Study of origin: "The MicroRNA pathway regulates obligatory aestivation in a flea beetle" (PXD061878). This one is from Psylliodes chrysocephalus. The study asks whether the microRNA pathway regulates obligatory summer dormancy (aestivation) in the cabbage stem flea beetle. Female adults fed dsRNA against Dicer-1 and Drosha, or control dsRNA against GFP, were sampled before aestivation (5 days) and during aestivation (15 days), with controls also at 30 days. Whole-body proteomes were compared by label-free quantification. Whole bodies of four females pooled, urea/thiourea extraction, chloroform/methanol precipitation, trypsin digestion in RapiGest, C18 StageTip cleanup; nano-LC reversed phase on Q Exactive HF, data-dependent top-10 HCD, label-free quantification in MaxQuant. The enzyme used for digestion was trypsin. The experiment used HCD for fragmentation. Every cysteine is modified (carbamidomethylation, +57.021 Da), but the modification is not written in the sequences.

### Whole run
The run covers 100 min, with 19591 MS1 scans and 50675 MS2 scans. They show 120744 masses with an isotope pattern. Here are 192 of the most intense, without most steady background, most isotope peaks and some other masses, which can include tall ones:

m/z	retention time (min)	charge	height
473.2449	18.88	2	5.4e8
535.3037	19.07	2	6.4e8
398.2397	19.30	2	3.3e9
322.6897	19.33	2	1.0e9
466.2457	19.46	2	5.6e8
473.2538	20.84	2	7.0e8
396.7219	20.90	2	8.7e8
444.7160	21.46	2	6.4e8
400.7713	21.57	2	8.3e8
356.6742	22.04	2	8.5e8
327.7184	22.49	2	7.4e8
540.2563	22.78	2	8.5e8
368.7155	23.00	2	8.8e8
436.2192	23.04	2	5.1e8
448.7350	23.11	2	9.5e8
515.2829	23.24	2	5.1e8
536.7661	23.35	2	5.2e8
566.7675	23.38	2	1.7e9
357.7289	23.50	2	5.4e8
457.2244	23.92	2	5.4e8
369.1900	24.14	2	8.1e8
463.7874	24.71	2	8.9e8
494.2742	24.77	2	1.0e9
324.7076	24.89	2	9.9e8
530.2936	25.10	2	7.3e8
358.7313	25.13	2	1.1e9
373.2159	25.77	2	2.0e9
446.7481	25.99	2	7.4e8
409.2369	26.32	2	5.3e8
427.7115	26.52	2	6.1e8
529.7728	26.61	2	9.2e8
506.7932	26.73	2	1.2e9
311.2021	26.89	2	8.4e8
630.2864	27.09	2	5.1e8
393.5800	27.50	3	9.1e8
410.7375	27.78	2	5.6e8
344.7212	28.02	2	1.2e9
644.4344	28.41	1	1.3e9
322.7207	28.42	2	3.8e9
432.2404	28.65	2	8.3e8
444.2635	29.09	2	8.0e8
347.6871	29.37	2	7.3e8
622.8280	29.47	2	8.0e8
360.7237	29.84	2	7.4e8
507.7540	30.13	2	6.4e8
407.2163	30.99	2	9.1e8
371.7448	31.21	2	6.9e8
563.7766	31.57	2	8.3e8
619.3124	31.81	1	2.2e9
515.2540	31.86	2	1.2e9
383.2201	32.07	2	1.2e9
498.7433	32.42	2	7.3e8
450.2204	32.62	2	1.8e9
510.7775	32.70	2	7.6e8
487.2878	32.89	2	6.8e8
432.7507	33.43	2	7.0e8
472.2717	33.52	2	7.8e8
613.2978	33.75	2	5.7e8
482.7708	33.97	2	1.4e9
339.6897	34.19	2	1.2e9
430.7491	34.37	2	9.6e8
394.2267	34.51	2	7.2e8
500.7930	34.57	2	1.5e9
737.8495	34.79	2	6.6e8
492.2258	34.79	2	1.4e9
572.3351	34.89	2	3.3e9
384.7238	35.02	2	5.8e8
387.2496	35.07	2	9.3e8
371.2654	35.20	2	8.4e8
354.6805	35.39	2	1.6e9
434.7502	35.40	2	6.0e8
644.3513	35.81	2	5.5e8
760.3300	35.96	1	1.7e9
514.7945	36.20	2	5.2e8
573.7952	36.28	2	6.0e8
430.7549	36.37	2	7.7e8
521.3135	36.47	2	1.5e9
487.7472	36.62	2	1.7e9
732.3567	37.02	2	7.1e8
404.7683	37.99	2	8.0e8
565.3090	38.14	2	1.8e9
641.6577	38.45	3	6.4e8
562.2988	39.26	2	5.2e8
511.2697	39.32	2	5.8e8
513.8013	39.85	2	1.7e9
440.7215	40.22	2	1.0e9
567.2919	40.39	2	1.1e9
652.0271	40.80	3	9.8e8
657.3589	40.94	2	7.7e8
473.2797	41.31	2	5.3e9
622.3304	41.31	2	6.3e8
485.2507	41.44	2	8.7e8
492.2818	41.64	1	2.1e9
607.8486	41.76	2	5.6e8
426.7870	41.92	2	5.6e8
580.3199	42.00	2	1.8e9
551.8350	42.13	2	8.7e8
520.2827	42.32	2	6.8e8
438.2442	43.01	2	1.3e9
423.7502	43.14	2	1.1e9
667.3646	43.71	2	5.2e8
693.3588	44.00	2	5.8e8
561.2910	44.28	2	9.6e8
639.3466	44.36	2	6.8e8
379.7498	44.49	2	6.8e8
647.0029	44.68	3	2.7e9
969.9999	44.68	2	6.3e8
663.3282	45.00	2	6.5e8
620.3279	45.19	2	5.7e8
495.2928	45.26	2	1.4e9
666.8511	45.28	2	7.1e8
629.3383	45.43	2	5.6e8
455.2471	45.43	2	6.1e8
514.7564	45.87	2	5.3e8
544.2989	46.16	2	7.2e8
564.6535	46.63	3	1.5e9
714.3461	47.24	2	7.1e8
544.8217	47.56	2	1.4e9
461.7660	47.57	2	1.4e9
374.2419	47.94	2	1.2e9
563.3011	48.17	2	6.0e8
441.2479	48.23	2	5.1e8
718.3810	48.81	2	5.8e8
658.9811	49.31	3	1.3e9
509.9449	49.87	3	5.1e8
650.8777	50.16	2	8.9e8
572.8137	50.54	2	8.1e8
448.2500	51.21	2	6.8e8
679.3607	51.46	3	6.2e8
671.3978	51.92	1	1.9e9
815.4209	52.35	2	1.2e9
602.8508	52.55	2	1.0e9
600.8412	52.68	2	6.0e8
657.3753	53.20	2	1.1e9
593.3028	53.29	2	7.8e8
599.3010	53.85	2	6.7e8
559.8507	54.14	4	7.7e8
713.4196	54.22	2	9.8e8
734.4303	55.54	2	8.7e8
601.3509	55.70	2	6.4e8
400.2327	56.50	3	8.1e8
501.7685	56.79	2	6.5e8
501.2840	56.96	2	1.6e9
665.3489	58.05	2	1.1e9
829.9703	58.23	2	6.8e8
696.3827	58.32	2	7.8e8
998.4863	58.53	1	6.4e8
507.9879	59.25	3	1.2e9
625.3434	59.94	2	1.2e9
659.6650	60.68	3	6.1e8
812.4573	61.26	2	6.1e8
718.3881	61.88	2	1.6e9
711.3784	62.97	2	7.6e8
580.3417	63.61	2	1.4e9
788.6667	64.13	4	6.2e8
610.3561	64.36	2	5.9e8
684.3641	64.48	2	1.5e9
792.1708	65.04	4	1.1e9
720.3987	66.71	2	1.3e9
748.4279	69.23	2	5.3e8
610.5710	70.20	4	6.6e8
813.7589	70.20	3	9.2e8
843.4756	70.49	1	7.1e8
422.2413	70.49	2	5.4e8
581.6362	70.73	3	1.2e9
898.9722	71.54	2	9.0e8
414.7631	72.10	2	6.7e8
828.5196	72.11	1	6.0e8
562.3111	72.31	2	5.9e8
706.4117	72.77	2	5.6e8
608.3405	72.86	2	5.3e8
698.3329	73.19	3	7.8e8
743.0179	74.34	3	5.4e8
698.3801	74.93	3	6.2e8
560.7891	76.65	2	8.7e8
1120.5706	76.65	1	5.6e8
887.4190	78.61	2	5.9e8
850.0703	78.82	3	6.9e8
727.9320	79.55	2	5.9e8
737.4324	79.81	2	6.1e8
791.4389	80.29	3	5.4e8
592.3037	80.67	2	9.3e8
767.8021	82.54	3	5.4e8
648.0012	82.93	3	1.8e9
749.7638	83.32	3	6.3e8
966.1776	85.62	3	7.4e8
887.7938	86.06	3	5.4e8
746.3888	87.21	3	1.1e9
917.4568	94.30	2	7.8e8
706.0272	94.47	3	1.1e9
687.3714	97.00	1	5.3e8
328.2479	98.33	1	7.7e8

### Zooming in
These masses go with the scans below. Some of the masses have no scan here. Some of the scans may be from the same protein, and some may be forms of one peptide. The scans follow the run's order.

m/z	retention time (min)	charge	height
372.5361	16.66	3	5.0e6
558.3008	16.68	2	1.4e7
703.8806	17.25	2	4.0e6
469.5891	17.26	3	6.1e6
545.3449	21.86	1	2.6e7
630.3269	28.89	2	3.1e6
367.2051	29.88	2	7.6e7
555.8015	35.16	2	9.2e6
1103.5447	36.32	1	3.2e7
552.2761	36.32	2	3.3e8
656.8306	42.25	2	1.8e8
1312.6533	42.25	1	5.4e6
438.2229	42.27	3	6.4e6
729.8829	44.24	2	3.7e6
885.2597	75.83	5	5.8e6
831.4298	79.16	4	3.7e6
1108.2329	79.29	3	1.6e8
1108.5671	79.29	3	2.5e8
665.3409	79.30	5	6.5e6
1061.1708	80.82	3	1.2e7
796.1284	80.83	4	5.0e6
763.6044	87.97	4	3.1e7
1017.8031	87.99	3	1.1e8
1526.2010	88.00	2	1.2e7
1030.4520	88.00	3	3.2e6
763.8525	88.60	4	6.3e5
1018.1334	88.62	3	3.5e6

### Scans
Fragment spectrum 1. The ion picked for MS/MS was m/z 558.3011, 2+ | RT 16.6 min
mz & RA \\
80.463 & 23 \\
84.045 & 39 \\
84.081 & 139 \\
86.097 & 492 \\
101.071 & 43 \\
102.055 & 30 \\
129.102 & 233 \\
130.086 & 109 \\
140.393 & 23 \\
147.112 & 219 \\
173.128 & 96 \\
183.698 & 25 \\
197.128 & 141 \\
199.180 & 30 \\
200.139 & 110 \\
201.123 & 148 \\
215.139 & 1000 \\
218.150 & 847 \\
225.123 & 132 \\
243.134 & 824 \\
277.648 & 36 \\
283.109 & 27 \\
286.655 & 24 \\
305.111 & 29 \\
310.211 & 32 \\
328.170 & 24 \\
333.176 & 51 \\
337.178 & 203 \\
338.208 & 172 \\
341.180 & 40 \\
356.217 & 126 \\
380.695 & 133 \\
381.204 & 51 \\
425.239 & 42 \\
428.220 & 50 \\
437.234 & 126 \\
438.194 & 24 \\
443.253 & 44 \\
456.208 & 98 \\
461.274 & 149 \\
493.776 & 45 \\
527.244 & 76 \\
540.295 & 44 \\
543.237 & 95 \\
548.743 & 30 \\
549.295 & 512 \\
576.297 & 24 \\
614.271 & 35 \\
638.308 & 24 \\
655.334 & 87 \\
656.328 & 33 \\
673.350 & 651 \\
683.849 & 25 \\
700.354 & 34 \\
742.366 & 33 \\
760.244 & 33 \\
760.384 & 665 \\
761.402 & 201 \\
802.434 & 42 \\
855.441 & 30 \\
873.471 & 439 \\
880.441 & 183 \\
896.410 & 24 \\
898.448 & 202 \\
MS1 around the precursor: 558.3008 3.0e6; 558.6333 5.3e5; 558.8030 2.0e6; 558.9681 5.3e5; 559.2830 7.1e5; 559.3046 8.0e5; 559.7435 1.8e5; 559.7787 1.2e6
Interpretation: ELLSPDKDAK
Est. probability: 99%
Peak identities: 84.045 -> E-18 immonium, 84.081 -> K-17 immonium, 86.097 -> L/I immonium, 102.055 -> a1, 129.102 -> y1-18, 130.086 -> y1-17, 147.112 -> y1, 200.139 -> y2-18, 201.123 -> y2-17, 215.139 -> a2, 218.150 -> y2, 225.123 -> b2-18, 243.134 -> b2, 328.170 -> y6-18^2+, 333.176 -> y3, 337.178 -> y6^2+, 338.208 -> b3-18, 341.180 -> int(PDK), 356.217 -> b3, 380.695 -> y7^2+, 425.239 -> b4-18, 437.234 -> y8^2+, 443.253 -> b4, 456.208 -> int(PDKD), 461.274 -> y4, 493.776 -> y9^2+, 527.244 -> int(PDKDA), 540.295 -> b5, 549.295 -> precursor-18^2+, 576.297 -> y5, 655.334 -> b6, 656.328 -> y6-17, 673.350 -> y6, 742.366 -> y7-18, 760.384 -> y7, 873.471 -> y8, 880.441 -> b8-18, 898.448 -> b8

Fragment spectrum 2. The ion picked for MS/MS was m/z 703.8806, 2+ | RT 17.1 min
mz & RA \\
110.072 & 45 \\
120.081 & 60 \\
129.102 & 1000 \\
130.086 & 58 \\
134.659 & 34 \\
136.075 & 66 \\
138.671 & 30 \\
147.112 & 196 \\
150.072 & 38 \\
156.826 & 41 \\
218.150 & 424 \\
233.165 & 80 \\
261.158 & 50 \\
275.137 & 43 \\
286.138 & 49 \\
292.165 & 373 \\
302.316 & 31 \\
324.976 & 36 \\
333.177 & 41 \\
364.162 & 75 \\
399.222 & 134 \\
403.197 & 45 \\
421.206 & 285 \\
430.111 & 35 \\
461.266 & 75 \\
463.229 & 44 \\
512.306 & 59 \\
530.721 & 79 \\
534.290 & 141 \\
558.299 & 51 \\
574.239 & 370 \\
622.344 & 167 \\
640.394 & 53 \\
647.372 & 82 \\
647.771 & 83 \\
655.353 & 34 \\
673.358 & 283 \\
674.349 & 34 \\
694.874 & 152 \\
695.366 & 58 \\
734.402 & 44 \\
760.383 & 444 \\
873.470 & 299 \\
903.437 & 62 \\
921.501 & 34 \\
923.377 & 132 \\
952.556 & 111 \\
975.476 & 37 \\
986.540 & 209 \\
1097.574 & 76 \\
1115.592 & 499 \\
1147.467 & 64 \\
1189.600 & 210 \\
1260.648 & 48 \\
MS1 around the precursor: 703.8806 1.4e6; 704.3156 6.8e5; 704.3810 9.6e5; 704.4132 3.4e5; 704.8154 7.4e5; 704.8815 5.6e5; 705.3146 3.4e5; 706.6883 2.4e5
Compared with scan 1, this peptide measures about 291.16 Da heavier. Shared peaks include that scan's y1, y2, y3, y4, y6, y7 and y8. Moved by the same mass: scan 1's b2 to 534.290 (b4 here), b3 to 647.372 (b5 here), b4 to 734.402 (b6 here), b8 to 1189.600 (b10 here).
Interpretation: YKELLSPDKDAK
Est. probability: 99%
Peak identities: 129.102 -> y1-18, 130.086 -> y1-17, 136.075 -> Y immonium, 147.112 -> y1, 218.150 -> y2, 275.137 -> b2-17, 292.165 -> b2, 333.177 -> y3, 403.197 -> b3-18, 421.206 -> b3, 461.266 -> y4, 534.290 -> b4, 558.299 -> y10^2+, 622.344 -> y11^2+, 647.372 -> b5, 673.358 -> y6, 694.874 -> precursor-18^2+, 695.366 -> precursor-17^2+, 734.402 -> b6, 760.383 -> y7, 873.470 -> y8, 986.540 -> y9, 1097.574 -> y10-18, 1115.592 -> y10, 1189.600 -> b10, 1260.648 -> b11

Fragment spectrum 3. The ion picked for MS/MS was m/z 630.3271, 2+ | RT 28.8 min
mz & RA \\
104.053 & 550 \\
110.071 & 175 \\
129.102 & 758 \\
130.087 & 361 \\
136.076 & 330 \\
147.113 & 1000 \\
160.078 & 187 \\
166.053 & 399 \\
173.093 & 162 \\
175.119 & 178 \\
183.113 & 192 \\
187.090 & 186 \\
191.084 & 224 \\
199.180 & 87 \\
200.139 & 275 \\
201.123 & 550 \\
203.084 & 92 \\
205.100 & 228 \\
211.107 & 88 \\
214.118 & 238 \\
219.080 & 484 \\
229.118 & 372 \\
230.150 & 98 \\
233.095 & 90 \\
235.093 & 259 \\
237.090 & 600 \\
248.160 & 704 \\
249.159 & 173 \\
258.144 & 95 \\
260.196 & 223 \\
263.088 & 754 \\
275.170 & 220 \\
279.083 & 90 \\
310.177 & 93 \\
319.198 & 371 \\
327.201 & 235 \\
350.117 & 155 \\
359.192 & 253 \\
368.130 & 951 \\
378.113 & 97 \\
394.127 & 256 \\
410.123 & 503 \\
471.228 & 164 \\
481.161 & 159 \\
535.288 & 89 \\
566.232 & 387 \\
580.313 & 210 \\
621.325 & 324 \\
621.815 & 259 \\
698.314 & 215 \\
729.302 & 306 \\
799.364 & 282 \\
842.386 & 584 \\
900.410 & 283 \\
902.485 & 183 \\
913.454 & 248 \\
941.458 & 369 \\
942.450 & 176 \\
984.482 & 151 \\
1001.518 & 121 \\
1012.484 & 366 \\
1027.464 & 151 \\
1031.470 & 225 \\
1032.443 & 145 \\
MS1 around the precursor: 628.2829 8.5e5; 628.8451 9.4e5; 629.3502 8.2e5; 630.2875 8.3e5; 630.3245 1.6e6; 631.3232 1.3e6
Interpretation: RMYDYLVATK
Est. probability: 99%
Peak identities: 104.053 -> M immonium, 129.102 -> y1-18, 130.087 -> y1-17, 136.076 -> Y immonium, 147.113 -> y1, 230.150 -> y2-18, 248.160 -> y2, 319.198 -> y3, 471.228 -> b7^2+, 566.232 -> b4, 621.325 -> precursor-18^2+, 621.815 -> precursor-17^2+, 729.302 -> b5, 842.386 -> b6, 913.454 -> a7, 941.458 -> b7, 1012.484 -> b8

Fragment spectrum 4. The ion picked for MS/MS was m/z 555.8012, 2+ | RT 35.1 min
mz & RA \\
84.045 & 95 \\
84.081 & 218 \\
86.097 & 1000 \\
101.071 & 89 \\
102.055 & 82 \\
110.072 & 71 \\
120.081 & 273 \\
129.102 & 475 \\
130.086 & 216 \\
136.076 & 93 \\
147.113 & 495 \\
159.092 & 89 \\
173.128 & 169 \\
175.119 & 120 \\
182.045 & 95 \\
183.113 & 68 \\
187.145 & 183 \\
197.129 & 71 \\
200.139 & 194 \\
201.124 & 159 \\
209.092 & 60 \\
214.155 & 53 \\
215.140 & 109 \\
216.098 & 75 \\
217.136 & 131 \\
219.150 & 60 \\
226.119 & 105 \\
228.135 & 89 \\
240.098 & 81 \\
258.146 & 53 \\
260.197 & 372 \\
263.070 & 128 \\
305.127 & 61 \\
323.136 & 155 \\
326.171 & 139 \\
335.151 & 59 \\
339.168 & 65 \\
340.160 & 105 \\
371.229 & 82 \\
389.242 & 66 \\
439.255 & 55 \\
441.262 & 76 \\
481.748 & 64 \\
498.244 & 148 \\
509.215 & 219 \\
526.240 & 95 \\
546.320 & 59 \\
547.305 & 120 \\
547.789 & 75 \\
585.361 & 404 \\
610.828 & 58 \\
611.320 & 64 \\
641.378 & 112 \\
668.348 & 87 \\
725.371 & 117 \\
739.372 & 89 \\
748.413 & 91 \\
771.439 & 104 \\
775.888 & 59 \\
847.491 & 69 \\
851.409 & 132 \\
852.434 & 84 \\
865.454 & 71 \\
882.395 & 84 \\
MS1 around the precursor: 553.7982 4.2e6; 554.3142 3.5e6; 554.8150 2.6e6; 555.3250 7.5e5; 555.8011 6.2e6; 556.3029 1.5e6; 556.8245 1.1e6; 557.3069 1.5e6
Interpretation: KN(-nh3)NWPVEIK
Est. probability: 70%
Alternatives: KNN(-nh3)WPVEIK [5%]
The peaks do not settle the modification site.
Peak identities (first sequence): 84.045 -> E-18 immonium, 84.081 -> K-17 immonium, 86.097 -> L/I immonium, 102.055 -> E immonium, 129.102 -> y1-18, 130.086 -> y1-17, 147.113 -> y1, 159.092 -> W immonium, 197.129 -> int(PV), 209.092 -> b2-17, 226.119 -> b2, 260.197 -> y2, 323.136 -> b3-17, 326.171 -> int(PVE), 340.160 -> b3, 371.229 -> y3-18, 389.242 -> y3, 439.255 -> int(PVEI), 498.244 -> a4, 509.215 -> b4-17, 526.240 -> b4, 585.361 -> y5, 771.439 -> y6, 851.409 -> b7

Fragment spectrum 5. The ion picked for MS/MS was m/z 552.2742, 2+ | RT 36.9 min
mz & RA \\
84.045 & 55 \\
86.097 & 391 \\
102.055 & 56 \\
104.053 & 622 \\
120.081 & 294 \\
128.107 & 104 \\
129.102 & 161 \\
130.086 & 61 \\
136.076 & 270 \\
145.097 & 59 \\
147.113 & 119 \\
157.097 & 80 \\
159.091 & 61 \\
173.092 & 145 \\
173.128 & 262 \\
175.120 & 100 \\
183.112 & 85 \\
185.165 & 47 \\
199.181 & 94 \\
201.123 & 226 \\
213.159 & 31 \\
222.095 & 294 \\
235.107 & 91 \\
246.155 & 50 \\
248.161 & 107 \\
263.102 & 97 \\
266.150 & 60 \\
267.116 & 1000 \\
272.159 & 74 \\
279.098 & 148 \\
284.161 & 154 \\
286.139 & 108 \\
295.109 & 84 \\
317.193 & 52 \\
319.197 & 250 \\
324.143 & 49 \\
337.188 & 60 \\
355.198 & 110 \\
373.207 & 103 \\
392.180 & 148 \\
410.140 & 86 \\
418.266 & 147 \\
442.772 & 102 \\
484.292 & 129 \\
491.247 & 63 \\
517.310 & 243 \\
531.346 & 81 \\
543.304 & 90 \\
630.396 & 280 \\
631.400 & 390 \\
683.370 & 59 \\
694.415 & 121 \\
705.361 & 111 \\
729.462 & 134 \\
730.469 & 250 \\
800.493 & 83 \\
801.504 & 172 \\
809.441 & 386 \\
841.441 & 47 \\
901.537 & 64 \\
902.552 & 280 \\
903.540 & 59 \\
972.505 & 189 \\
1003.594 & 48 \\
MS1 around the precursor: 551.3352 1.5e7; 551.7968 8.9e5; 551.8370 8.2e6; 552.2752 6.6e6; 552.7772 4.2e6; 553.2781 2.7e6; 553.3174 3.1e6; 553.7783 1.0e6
Against scan 3, the neutral mass is about 156.11 Da lighter. Shared peaks include that scan's y1, y2 and y3.
Interpretation: MYDYLVATK
Est. probability: 99%
Peak identities: 86.097 -> L/I immonium, 104.053 -> M immonium, 129.102 -> y1-18, 130.086 -> y1-17, 136.076 -> Y immonium, 145.097 -> int(AT-28), 147.113 -> y1, 173.092 -> int(AT), 185.165 -> int(LV-28), 201.123 -> y4-17^2+, 213.159 -> int(LV), 248.161 -> y2, 267.116 -> a2, 272.159 -> int(VAT), 279.098 -> int(YD), 295.109 -> b2, 319.197 -> y3, 392.180 -> int(DYL), 410.140 -> b3, 418.266 -> y4, 491.247 -> int(DYLV), 531.346 -> y5, 694.415 -> y6, 809.441 -> y7, 972.505 -> y8
Looks chimeric with: VTTAVLSIAAR/2 at m/z 551.34, with 175.120 -> y1, 246.155 -> y2, 317.193 -> y3, 373.207 -> b4, 517.310 -> y5, 630.396 -> y6, 729.462 -> y7

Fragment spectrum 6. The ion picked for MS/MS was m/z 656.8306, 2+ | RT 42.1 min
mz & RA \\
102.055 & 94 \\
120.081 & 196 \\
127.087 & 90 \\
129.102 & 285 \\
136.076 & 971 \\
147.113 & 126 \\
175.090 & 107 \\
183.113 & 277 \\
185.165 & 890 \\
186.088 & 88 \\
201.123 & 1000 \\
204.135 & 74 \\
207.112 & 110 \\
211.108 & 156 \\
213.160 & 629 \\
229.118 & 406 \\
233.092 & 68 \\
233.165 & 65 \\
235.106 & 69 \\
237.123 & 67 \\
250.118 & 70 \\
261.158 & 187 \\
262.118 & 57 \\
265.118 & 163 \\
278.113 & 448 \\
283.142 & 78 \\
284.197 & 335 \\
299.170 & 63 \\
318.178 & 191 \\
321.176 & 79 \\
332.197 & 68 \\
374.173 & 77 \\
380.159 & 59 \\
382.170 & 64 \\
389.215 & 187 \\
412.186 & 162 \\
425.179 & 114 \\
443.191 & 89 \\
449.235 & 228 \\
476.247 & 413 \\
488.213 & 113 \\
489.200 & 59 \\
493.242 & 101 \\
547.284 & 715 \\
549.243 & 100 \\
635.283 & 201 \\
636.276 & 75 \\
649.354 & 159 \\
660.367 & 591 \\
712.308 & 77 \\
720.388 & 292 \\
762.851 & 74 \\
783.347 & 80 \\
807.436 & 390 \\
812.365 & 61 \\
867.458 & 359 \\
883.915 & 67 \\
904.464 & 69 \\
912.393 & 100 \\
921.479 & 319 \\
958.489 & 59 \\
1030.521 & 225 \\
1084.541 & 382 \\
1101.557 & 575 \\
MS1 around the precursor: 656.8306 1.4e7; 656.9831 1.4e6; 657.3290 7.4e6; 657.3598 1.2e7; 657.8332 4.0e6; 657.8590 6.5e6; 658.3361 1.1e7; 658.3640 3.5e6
Interpretation: EVYNFLASAGNK
Est. probability: 99%
Peak identities: 102.055 -> a1, 120.081 -> F immonium, 129.102 -> y1-18, 136.076 -> Y immonium, 147.113 -> y1, 201.123 -> a2, 211.108 -> b2-18, 229.118 -> b2, 250.118 -> int(YN-28), 261.158 -> y2, 262.118 -> int(NF), 278.113 -> int(YN), 318.178 -> y3, 332.197 -> int(FLA), 374.173 -> b3-18, 389.215 -> y4, 425.179 -> int(YNF), 476.247 -> y5, 488.213 -> b4-18, 489.200 -> b4-17, 547.284 -> y6, 635.283 -> b5-18, 660.367 -> y7, 807.436 -> y8, 921.479 -> y9, 1084.541 -> y10
Looks chimeric with: VIAYFATVGASSK/2 at m/z 657.36, with 213.160 -> b2, 284.197 -> b3, 321.176 -> y3, 449.235 -> y5, 649.354 -> y7, 720.388 -> y8, 867.458 -> y9, 1030.521 -> y10, 1101.557 -> y11

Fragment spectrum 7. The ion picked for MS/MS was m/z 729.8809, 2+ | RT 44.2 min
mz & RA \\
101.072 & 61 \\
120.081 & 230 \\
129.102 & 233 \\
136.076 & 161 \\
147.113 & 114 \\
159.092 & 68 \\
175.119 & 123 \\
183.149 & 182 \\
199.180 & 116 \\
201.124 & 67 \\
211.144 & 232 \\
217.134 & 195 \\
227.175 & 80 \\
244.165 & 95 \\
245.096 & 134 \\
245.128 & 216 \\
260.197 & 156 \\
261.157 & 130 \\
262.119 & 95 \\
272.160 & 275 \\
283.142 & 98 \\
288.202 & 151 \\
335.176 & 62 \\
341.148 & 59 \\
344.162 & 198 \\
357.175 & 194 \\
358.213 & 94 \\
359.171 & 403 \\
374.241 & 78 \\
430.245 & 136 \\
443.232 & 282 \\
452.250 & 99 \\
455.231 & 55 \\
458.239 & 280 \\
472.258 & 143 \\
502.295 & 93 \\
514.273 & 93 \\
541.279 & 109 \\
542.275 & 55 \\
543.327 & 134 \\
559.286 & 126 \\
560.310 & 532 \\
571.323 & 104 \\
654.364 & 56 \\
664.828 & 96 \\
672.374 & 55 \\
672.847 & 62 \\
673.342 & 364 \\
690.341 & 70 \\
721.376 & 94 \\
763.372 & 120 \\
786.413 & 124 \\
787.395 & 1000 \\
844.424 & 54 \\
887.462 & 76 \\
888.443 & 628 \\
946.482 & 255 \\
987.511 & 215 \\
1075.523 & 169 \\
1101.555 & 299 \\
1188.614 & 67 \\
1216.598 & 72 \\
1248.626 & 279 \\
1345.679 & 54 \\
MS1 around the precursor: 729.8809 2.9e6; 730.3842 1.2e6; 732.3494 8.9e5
Interpretation: IPFNVTPGSEQ(deam)IR
Est. probability: 95%
Peak identities: 120.081 -> F immonium, 175.119 -> y1, 183.149 -> a2, 201.124 -> int(VT), 211.144 -> b2, 217.134 -> int(PF-28), 245.128 -> int(PF), 262.119 -> int(FN), 288.202 -> y2, 358.213 -> b3, 359.171 -> int(PFN), 455.231 -> b4-17, 458.239 -> int(PFNV), 472.258 -> b4, 542.275 -> y10-18^2+, 543.327 -> a5, 559.286 -> int(PFNVT), 571.323 -> b5, 654.364 -> b6-18, 664.828 -> y12-17^2+, 672.374 -> b6, 673.342 -> y12^2+, 690.341 -> y6, 721.376 -> precursor-17^2+, 787.395 -> y7, 888.443 -> y8, 987.511 -> y9, 1101.555 -> y10, 1248.626 -> y11, 1345.679 -> y12

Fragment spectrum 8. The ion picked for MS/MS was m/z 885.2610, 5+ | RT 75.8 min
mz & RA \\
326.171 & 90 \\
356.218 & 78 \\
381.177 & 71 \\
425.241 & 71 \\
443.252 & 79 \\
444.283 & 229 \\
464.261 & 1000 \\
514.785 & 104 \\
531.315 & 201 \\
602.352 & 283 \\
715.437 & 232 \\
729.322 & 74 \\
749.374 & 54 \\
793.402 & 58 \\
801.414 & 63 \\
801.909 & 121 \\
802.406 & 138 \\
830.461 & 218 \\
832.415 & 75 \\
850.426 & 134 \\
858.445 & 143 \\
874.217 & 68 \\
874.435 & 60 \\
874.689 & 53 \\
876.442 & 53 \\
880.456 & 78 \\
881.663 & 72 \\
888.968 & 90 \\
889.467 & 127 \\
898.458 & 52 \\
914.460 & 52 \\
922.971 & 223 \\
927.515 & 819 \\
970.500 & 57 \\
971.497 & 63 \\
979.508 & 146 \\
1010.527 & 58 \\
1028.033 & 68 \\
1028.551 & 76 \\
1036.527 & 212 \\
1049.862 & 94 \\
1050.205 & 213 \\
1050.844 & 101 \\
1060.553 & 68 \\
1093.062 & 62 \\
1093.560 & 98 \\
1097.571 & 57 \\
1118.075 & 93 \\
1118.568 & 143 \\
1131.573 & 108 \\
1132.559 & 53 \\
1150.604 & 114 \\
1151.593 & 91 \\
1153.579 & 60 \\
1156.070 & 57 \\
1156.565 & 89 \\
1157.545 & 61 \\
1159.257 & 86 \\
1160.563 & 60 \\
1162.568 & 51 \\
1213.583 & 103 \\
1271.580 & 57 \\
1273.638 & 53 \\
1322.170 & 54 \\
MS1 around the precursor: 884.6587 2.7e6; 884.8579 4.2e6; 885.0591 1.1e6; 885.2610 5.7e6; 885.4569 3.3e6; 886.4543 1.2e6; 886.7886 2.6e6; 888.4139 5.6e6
Interpretation: ELLSPDKDAKYDQVIEINLDTLEPHVNGPFTPDLASPISK as its M+3 isotope
Est. probability: 85%
Alternatives: ELLSPDKDAKYDQVIEINLDTLEPHVN(deam)GPFTPDLASPISK as its M+2 isotope [15%]
Deamidation and a 13C precursor both add about 1 Da.
Peak identities (first sequence): 326.171 -> int(PDL), 356.218 -> b3, 425.241 -> b4-18, 443.252 -> b4, 444.283 -> y4, 464.261 -> y9^2+, 514.785 -> y10^2+, 531.315 -> y5, 602.352 -> y6, 715.437 -> y7, 793.402 -> b14-17^2+, 801.909 -> b14^2+, 802.406 -> b14^2+ iso1, 830.461 -> y8, 858.445 -> b15^2+, 880.456 -> b8-18, 888.968 -> y17^2+, 889.467 -> y17^2+ iso1, 898.458 -> b8, 914.460 -> b16-17^2+, 922.971 -> b16^2+, 927.515 -> y9, 970.500 -> b17-18^2+, 979.508 -> b17^2+, 1028.033 -> b18-17^2+, 1028.551 -> y10, 1036.527 -> b18^2+, 1049.862 -> b28^3+, 1050.205 -> b28^3+ iso1, 1060.553 -> y20^2+, 1093.062 -> b19^2+, 1093.560 -> b19^2+ iso1, 1097.571 -> b10, 1118.075 -> y21^2+, 1118.568 -> y21^2+ iso1, 1150.604 -> b20^2+, 1322.170 -> b23^2+

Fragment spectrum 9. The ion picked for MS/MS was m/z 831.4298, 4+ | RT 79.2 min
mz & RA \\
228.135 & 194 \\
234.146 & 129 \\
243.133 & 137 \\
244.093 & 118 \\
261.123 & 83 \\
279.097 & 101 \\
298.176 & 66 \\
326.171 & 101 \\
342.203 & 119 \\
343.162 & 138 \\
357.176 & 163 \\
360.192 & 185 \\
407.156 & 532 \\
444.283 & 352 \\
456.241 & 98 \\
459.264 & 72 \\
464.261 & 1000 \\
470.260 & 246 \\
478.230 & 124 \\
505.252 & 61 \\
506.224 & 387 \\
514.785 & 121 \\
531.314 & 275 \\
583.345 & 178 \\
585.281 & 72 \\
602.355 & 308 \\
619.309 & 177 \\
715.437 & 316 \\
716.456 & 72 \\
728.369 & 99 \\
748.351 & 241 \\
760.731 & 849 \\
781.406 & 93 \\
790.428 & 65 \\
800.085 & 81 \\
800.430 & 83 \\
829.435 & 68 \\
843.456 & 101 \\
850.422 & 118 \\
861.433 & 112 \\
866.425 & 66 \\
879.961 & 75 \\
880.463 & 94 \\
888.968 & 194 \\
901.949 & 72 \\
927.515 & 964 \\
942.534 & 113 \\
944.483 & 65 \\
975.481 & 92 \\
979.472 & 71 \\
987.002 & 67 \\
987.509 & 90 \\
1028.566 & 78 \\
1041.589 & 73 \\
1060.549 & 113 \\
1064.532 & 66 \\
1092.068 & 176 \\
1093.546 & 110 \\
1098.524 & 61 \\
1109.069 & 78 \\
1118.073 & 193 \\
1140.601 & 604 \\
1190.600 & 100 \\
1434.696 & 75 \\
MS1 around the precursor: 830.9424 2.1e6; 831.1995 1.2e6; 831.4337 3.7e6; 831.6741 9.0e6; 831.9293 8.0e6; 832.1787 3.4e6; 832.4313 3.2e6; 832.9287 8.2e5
Interpretation: YDQVIEINLDTLEPHVNGPFTPDLASPISK
Est. probability: 99%
Peak identities: 228.135 -> int(QV), 234.146 -> y2, 243.133 -> int(IE), 244.093 -> int(DQ), 279.097 -> b2, 298.176 -> int(SPI), 326.171 -> int(PDL), 342.203 -> int(VIE), 343.162 -> int(DQV), 357.176 -> int(EIN), 407.156 -> b3, 444.283 -> y4, 464.261 -> y9^2+, 470.260 -> int(QVIE), 478.230 -> a4, 505.252 -> int(PHVNG), 506.224 -> b4, 514.785 -> y10^2+, 531.314 -> y5, 602.355 -> y6, 619.309 -> b5, 715.437 -> y7, 748.351 -> b6, 861.433 -> b7, 879.961 -> y17-18^2+, 880.463 -> y17-17^2+, 888.968 -> y17^2+, 927.515 -> y9, 944.483 -> y18-18^2+, 975.481 -> b8, 1028.566 -> y10, 1060.549 -> y20^2+, 1109.069 -> y21-18^2+, 1118.073 -> y21^2+

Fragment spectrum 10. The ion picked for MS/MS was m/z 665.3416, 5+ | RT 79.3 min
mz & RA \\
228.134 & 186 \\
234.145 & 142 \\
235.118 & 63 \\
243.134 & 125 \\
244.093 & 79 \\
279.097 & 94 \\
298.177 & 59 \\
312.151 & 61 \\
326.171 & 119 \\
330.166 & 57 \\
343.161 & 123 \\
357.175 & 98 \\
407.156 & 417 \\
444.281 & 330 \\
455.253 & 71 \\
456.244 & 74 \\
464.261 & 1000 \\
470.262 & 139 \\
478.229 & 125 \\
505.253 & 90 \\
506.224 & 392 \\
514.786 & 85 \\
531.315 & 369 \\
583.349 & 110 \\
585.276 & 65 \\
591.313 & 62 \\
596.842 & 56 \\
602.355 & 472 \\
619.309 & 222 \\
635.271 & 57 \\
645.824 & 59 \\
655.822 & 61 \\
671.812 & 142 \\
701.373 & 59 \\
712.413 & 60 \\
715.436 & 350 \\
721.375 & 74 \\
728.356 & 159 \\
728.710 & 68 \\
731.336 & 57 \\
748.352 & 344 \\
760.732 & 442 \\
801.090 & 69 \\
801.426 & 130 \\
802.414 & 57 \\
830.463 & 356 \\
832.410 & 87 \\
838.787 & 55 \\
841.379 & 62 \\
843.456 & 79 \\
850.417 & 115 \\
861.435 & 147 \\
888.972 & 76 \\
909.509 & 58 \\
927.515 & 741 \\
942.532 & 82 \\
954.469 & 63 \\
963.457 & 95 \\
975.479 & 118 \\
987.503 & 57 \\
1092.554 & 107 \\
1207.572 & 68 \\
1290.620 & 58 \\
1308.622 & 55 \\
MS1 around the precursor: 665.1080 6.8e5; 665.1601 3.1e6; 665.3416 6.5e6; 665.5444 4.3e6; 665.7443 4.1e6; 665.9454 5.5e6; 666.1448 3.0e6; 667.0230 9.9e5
The same neutral mass as scan 9, in a different charge state and at about the same time. The peaks in common include scan 9's y4, y5, y6, y7, y9, y9^2+, y10^2+ and y17^2+.
Interpretation: YDQVIEINLDTLEPHVNGPFTPDLASPISK
Est. probability: 99%
Peak identities: 228.134 -> int(QV), 234.145 -> y2, 235.118 -> int(PH), 243.134 -> int(IE), 244.093 -> int(DQ), 279.097 -> b2, 298.177 -> int(SPI), 326.171 -> int(PDL), 330.166 -> int(LDT), 343.161 -> int(DQV), 357.175 -> int(EIN), 407.156 -> b3, 444.281 -> y4, 455.253 -> y9-18^2+, 456.244 -> int(DQVI), 464.261 -> y9^2+, 470.262 -> int(QVIE), 478.229 -> a4, 505.253 -> int(PHVNG), 506.224 -> b4, 514.786 -> y10^2+, 531.315 -> y5, 591.313 -> a5, 602.355 -> y6, 619.309 -> b5, 715.436 -> y7, 748.352 -> b6, 830.463 -> y8, 861.435 -> b7, 888.972 -> y17^2+, 909.509 -> y9-18, 927.515 -> y9, 975.479 -> b8

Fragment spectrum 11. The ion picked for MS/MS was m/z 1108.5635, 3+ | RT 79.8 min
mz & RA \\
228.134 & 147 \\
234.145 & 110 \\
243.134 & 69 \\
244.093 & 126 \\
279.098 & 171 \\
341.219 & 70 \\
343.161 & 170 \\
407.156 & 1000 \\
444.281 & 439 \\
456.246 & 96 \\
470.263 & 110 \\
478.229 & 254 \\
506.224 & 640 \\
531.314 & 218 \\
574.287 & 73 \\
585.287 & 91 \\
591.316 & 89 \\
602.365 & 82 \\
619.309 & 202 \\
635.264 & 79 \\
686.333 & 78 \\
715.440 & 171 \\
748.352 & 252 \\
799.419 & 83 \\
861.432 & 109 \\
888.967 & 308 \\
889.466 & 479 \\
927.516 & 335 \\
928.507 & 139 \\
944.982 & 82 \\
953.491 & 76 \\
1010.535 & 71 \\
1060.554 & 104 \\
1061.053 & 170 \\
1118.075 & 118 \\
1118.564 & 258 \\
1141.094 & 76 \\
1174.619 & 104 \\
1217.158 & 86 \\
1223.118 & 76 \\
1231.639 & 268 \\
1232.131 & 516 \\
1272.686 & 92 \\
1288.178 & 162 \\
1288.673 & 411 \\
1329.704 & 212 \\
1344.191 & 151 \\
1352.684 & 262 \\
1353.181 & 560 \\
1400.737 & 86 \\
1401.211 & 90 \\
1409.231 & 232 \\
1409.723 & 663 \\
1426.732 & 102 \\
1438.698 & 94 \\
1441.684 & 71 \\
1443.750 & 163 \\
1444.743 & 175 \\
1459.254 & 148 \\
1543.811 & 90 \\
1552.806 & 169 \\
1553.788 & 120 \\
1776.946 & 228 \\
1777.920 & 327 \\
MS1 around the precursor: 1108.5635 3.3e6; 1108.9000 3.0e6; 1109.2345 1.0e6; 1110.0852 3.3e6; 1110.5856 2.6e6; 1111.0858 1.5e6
Against scan 9, this peptide measures about 0.98 Da heavier. The peaks in common include scan 9's b5, b6, b7, y2, y4, y5, y7 and y9. Shifted by that mass, divided by the ion's charge: that scan's y17^2+ to 889.466, y20^2+ to 1061.053, y21^2+ to 1118.564.
Interpretation: YDQVIEINLDTLEPHVN(deam)GPFTPDLASPISK
Est. probability: 60%
Alternatives: YDQVIEIN(deam)LDTLEPHVNGPFTPDLASPISK [30%]
The peaks do not settle the modification site.
Peak identities (first sequence): 228.134 -> int(QV), 234.145 -> y2, 243.134 -> int(IE), 244.093 -> int(DQ), 279.098 -> b2, 341.219 -> int(QVI), 343.161 -> int(DQV), 407.156 -> b3, 444.281 -> y4, 456.246 -> int(DQVI), 470.263 -> int(QVIE), 478.229 -> a4, 506.224 -> b4, 531.314 -> y5, 591.316 -> a5, 619.309 -> b5, 715.440 -> y7, 748.352 -> b6, 861.432 -> b7, 889.466 -> y17^2+, 927.516 -> y9, 944.982 -> y18-18^2+, 1010.535 -> y19^2+, 1061.053 -> y20^2+, 1118.564 -> y21^2+, 1223.118 -> y23-18^2+, 1232.131 -> y23^2+, 1272.686 -> y12, 1288.673 -> y24^2+, 1329.704 -> y13, 1344.191 -> y25-18^2+, 1352.684 -> b24-18^2+, 1353.181 -> y25^2+, 1400.737 -> y26-18^2+, 1401.211 -> y26-17^2+, 1409.723 -> y26^2+, 1426.732 -> y14-18, 1444.743 -> y14, 1459.254 -> y27^2+, 1543.811 -> y15, 1777.920 -> y17

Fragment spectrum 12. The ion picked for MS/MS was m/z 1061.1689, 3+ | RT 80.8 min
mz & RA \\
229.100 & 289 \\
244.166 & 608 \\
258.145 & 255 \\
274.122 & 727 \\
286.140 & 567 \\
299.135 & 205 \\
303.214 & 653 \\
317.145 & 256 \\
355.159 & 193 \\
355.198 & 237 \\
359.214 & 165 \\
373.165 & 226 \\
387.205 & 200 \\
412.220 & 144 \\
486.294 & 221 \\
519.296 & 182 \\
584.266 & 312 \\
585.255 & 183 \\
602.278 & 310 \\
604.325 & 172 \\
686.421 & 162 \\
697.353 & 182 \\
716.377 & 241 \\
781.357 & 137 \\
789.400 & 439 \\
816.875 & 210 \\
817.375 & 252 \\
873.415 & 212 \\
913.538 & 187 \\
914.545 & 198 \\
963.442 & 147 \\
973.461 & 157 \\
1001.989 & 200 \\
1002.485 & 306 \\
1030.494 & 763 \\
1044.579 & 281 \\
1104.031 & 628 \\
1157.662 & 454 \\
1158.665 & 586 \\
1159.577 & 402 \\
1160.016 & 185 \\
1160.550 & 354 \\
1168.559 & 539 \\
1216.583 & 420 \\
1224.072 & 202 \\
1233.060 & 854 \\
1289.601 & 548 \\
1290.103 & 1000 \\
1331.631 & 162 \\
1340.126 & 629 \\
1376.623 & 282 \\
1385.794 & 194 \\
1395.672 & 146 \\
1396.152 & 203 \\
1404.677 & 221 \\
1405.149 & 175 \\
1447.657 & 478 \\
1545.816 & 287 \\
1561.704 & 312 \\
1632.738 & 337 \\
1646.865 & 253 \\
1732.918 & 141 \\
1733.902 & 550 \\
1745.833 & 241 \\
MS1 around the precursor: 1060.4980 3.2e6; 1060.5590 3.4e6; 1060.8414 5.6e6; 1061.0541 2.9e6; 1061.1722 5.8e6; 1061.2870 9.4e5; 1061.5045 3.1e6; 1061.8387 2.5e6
Interpretation: DGISQTLEEFGGTVLANACGPCIGQWDRK as its M+2 isotope
Est. probability: 99%
Peak identities: 258.145 -> a3, 274.122 -> int(CI), 286.140 -> b3, 299.135 -> int(SQT-18), 303.214 -> y2, 317.145 -> int(SQT), 355.159 -> b4-18, 373.165 -> b4, 584.266 -> b6-18, 585.255 -> b6-17, 602.278 -> b6, 604.325 -> y4, 697.353 -> b7-18, 781.357 -> y13^2+, 789.400 -> y6, 816.875 -> y14^2+, 817.375 -> y14^2+ iso1, 873.415 -> y15^2+, 973.461 -> b9, 1001.989 -> y18^2+, 1002.485 -> y18^2+ iso1, 1030.494 -> y19^2+, 1104.031 -> y20^2+, 1159.577 -> y9, 1160.016 -> y21-17^2+, 1168.559 -> y21^2+, 1216.583 -> y10, 1224.072 -> y22-18^2+, 1233.060 -> y22^2+, 1289.601 -> y23^2+, 1290.103 -> y23^2+ iso1, 1331.631 -> y24-17^2+, 1340.126 -> y24^2+, 1376.623 -> y11, 1395.672 -> y25-17^2+, 1447.657 -> y12, 1561.704 -> y13, 1632.738 -> y14, 1745.833 -> y15

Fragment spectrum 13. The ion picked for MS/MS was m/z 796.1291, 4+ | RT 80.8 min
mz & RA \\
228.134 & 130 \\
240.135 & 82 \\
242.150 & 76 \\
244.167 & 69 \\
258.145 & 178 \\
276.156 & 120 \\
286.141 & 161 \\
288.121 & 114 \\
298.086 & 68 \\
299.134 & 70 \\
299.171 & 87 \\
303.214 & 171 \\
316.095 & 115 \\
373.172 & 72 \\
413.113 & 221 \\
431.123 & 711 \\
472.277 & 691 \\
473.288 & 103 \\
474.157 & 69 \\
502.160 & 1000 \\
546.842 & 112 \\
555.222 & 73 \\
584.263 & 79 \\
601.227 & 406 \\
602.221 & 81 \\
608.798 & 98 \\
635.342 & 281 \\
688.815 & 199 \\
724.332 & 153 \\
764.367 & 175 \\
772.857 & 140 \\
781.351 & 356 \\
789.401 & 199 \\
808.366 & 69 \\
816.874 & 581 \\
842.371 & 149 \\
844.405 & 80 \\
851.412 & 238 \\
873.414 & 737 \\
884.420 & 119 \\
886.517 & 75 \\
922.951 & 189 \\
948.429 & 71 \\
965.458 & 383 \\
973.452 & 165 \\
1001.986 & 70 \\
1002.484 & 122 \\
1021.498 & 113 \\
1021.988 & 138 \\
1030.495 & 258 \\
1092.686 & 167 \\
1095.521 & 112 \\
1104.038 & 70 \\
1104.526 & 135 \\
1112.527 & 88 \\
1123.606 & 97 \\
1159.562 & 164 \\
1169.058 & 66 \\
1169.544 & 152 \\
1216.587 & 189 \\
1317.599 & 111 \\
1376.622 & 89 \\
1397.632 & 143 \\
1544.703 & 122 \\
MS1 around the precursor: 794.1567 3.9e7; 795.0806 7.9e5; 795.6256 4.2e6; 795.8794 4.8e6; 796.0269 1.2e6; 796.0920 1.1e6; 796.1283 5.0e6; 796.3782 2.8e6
Interpretation: DGISQTLEEFGGTVLANACGPCIGQWDRK as its M+2 isotope
Est. probability: 99%
Peak identities: 258.145 -> a3, 286.141 -> b3, 299.171 -> int(LAN), 303.214 -> y2, 373.172 -> b4, 584.263 -> b6-18, 608.798 -> y10^2+, 688.815 -> y11^2+, 724.332 -> y12^2+, 781.351 -> y13^2+, 789.401 -> y6, 808.366 -> y14-17^2+, 816.874 -> y14^2+, 844.405 -> b8, 873.414 -> y15^2+, 922.951 -> y16^2+, 965.458 -> y26^3+, 973.452 -> b9, 1001.986 -> y18^2+, 1002.484 -> y18^2+ iso1, 1021.498 -> y19-18^2+, 1021.988 -> y19-17^2+, 1030.495 -> y19^2+, 1095.521 -> y20-17^2+, 1104.038 -> y20^2+, 1159.562 -> y9, 1216.587 -> y10, 1317.599 -> b13-18, 1376.622 -> y11

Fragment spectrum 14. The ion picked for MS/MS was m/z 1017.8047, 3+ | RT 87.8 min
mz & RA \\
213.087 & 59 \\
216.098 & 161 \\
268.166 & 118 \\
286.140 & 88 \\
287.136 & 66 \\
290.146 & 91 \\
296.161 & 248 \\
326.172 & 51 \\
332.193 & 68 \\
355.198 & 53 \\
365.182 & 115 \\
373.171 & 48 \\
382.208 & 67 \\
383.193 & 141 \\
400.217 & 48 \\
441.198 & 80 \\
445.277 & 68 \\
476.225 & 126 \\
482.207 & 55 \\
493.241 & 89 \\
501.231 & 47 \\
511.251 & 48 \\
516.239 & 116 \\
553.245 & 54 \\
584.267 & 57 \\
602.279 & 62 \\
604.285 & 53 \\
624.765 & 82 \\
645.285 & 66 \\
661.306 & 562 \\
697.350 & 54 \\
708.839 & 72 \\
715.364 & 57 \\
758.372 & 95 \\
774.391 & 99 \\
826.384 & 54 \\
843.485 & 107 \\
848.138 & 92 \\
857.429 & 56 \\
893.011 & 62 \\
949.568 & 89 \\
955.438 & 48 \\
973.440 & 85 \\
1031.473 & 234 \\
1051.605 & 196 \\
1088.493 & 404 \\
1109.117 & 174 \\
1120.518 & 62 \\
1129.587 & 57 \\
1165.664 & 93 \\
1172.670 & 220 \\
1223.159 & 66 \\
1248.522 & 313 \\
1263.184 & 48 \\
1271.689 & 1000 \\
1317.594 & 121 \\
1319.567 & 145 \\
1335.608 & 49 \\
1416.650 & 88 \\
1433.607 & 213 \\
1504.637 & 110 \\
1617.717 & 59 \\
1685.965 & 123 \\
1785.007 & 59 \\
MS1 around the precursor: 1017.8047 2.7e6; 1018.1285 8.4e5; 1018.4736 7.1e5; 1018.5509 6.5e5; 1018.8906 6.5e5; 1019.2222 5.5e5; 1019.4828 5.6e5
Interpretation: DGISQTLEEFGGTVLANACGPCIGQWDR
Est. probability: 99%
Peak identities: 216.098 -> int(SQ), 286.140 -> b3, 290.146 -> y2, 373.171 -> b4, 476.225 -> y3, 501.231 -> b5, 516.239 -> y8^2+, 584.267 -> b6-18, 602.279 -> b6, 604.285 -> y4, 624.765 -> y10^2+, 661.306 -> y5, 697.350 -> b7-18, 715.364 -> b7, 774.391 -> y6, 826.384 -> b8-18, 955.438 -> b9-18, 973.440 -> b9, 1031.473 -> y8, 1088.493 -> y9, 1120.518 -> b10, 1248.522 -> y10, 1317.594 -> b13-18, 1319.567 -> y11, 1335.608 -> b13, 1416.650 -> b14-18, 1433.607 -> y12, 1504.637 -> y13, 1617.717 -> y14

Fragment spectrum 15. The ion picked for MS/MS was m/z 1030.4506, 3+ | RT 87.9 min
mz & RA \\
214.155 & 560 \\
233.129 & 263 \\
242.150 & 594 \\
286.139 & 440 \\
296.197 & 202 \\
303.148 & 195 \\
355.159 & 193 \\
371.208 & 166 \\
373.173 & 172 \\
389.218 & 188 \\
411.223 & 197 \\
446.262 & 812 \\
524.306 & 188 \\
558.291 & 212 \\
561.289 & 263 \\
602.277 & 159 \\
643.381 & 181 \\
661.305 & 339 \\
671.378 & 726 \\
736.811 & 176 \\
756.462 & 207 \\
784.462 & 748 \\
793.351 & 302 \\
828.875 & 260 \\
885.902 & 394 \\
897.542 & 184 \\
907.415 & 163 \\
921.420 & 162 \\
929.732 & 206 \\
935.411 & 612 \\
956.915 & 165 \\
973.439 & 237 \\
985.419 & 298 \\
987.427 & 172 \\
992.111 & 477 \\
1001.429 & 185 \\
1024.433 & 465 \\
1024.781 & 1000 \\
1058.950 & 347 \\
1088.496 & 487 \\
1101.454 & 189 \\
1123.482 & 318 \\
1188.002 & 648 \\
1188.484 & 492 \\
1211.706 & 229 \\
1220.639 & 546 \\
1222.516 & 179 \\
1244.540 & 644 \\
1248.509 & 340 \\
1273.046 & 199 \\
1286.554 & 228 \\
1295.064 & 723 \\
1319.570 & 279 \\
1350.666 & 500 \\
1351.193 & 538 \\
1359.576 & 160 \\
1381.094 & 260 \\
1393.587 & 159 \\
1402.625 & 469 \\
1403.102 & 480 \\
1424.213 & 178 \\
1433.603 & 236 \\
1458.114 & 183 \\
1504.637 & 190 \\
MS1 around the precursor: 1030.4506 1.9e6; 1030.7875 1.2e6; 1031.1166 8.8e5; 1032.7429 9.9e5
Interpretation: not identified

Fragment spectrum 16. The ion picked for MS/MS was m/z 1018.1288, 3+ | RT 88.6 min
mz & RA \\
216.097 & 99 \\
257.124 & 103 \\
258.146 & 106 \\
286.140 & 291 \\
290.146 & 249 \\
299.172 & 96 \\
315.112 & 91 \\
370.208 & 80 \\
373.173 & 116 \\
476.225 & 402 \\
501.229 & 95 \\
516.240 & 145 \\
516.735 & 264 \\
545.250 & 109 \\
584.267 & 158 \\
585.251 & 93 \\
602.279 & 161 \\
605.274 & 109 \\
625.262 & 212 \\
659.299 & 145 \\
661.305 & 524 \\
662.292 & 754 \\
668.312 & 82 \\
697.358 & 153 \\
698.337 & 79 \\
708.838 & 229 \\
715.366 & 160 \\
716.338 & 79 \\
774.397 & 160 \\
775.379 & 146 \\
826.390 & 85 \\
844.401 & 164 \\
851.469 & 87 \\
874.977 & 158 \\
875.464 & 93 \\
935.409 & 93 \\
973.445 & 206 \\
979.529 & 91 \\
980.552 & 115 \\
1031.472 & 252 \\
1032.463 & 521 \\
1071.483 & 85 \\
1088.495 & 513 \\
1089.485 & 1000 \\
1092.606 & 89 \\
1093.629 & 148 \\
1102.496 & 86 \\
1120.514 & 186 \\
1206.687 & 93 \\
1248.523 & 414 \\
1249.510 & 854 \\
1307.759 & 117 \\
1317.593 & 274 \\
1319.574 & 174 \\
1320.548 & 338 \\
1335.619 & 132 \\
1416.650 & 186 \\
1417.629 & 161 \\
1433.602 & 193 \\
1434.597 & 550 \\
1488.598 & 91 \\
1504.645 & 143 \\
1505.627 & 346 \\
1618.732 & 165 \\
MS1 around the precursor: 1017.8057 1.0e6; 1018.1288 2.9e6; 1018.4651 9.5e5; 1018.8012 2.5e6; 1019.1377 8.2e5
Compared with scan 14, the neutral mass is about 0.97 Da heavier. Recurring here: that scan's b5, b6, b7, b9, b10, b13, y2 and y3. Moved by the same mass, divided by the ion's charge: scan 14's y5 to 662.292, y6 to 775.379, y8 to 1032.463, y8^2+ to 516.735, y9 to 1089.485.
Interpretation: DGISQTLEEFGGTVLANACGPCIGQ(deam)WDR
Est. probability: 99%
Peak identities: 216.097 -> int(SQ), 257.124 -> int(ANA), 258.146 -> a3, 286.140 -> b3, 290.146 -> y2, 299.172 -> int(LAN), 315.112 -> int(CGP), 370.208 -> int(LANA), 373.173 -> b4, 476.225 -> y3, 501.229 -> b5, 516.735 -> y8^2+, 545.250 -> y9^2+, 584.267 -> b6-18, 585.251 -> b6-17, 602.279 -> b6, 605.274 -> y4, 625.262 -> y10^2+, 662.292 -> y5, 697.358 -> b7-18, 698.337 -> b7-17, 715.366 -> b7, 775.379 -> y6, 826.390 -> b8-18, 844.401 -> b8, 935.409 -> y7, 973.445 -> b9, 1031.472 -> y19-18^2+, 1032.463 -> y8, 1071.483 -> y9-18, 1089.485 -> y9, 1102.496 -> b10-18, 1120.514 -> b10, 1249.510 -> y10, 1317.593 -> b13-18, 1320.548 -> y11, 1335.619 -> b13, 1416.650 -> b14-18, 1417.629 -> b14-17, 1434.597 -> y12, 1488.598 -> y13-17, 1505.627 -> y13, 1618.732 -> y14

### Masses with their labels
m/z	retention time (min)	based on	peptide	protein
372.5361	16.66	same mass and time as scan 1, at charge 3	ELLSPDKDAK	Aconitate hydratase, mitochondrial (A0A9P0GMS2)
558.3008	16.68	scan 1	ELLSPDKDAK	Aconitate hydratase, mitochondrial (A0A9P0GMS2)
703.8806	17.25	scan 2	YKELLSPDKDAK	Aconitate hydratase, mitochondrial (A0A9P0GMS2)
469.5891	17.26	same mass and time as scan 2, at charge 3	YKELLSPDKDAK	Aconitate hydratase, mitochondrial (A0A9P0GMS2)
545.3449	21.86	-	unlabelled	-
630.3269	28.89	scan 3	RMYDYLVATK	Aconitate hydratase, mitochondrial (A0A9P0GMS2)
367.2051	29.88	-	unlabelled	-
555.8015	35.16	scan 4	KN(-nh3)NWPVEIK (uncertain)	Aconitate hydratase, mitochondrial (A0A9P0GMS2), if the peptide is right
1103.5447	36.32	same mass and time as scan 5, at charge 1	MYDYLVATK	Aconitate hydratase, mitochondrial (A0A9P0GMS2)
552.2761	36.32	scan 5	MYDYLVATK	Aconitate hydratase, mitochondrial (A0A9P0GMS2)
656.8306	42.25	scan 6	EVYNFLASAGNK	Aconitate hydratase, mitochondrial (A0A9P0GMS2)
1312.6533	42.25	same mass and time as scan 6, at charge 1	EVYNFLASAGNK	Aconitate hydratase, mitochondrial (A0A9P0GMS2)
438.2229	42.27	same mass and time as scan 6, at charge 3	EVYNFLASAGNK	Aconitate hydratase, mitochondrial (A0A9P0GMS2)
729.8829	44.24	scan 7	IPFNVTPGSEQ(deam)IR	Aconitate hydratase, mitochondrial (A0A9P0GMS2)
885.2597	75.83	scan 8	ELLSPDKDAKYDQVIEINLDTLEPHVNGPFTPDLASPISK as its M+3 isotope	Aconitate hydratase, mitochondrial (A0A9P0GMS2)
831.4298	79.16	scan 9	YDQVIEINLDTLEPHVNGPFTPDLASPISK	Aconitate hydratase, mitochondrial (A0A9P0GMS2)
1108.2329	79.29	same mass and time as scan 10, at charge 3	YDQVIEINLDTLEPHVNGPFTPDLASPISK	Aconitate hydratase, mitochondrial (A0A9P0GMS2)
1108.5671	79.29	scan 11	YDQVIEINLDTLEPHVN(deam)GPFTPDLASPISK (site uncertain)	Aconitate hydratase, mitochondrial (A0A9P0GMS2)
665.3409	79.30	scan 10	YDQVIEINLDTLEPHVNGPFTPDLASPISK	Aconitate hydratase, mitochondrial (A0A9P0GMS2)
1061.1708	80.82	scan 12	DGISQTLEEFGGTVLANACGPCIGQWDRK as its M+2 isotope	Aconitate hydratase, mitochondrial (A0A9P0GMS2)
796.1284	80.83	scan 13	DGISQTLEEFGGTVLANACGPCIGQWDRK as its M+2 isotope	Aconitate hydratase, mitochondrial (A0A9P0GMS2)
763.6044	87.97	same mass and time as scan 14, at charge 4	DGISQTLEEFGGTVLANACGPCIGQWDR	Aconitate hydratase, mitochondrial (A0A9P0GMS2)
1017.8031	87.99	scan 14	DGISQTLEEFGGTVLANACGPCIGQWDR	Aconitate hydratase, mitochondrial (A0A9P0GMS2)
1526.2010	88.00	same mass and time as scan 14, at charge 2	DGISQTLEEFGGTVLANACGPCIGQWDR	Aconitate hydratase, mitochondrial (A0A9P0GMS2)
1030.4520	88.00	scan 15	unlabelled	-
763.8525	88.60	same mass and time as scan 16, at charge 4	DGISQTLEEFGGTVLANACGPCIGQ(deam)WDR	Aconitate hydratase, mitochondrial (A0A9P0GMS2)
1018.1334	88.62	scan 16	DGISQTLEEFGGTVLANACGPCIGQ(deam)WDR	Aconitate hydratase, mitochondrial (A0A9P0GMS2)

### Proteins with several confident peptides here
- Scans 1, 2, 3, 5, 6, 7, 8, 9, 10, 11, 12, 13, 14 and 16: 10 peptides of Aconitate hydratase, mitochondrial (PSYICH_LOCUS15597, A0A9P0GMS2). These scans cover residues 155-166, 308-317, 328-369, 418-430 and 436-464 of its 786 residues. Scan 4 may belong here too.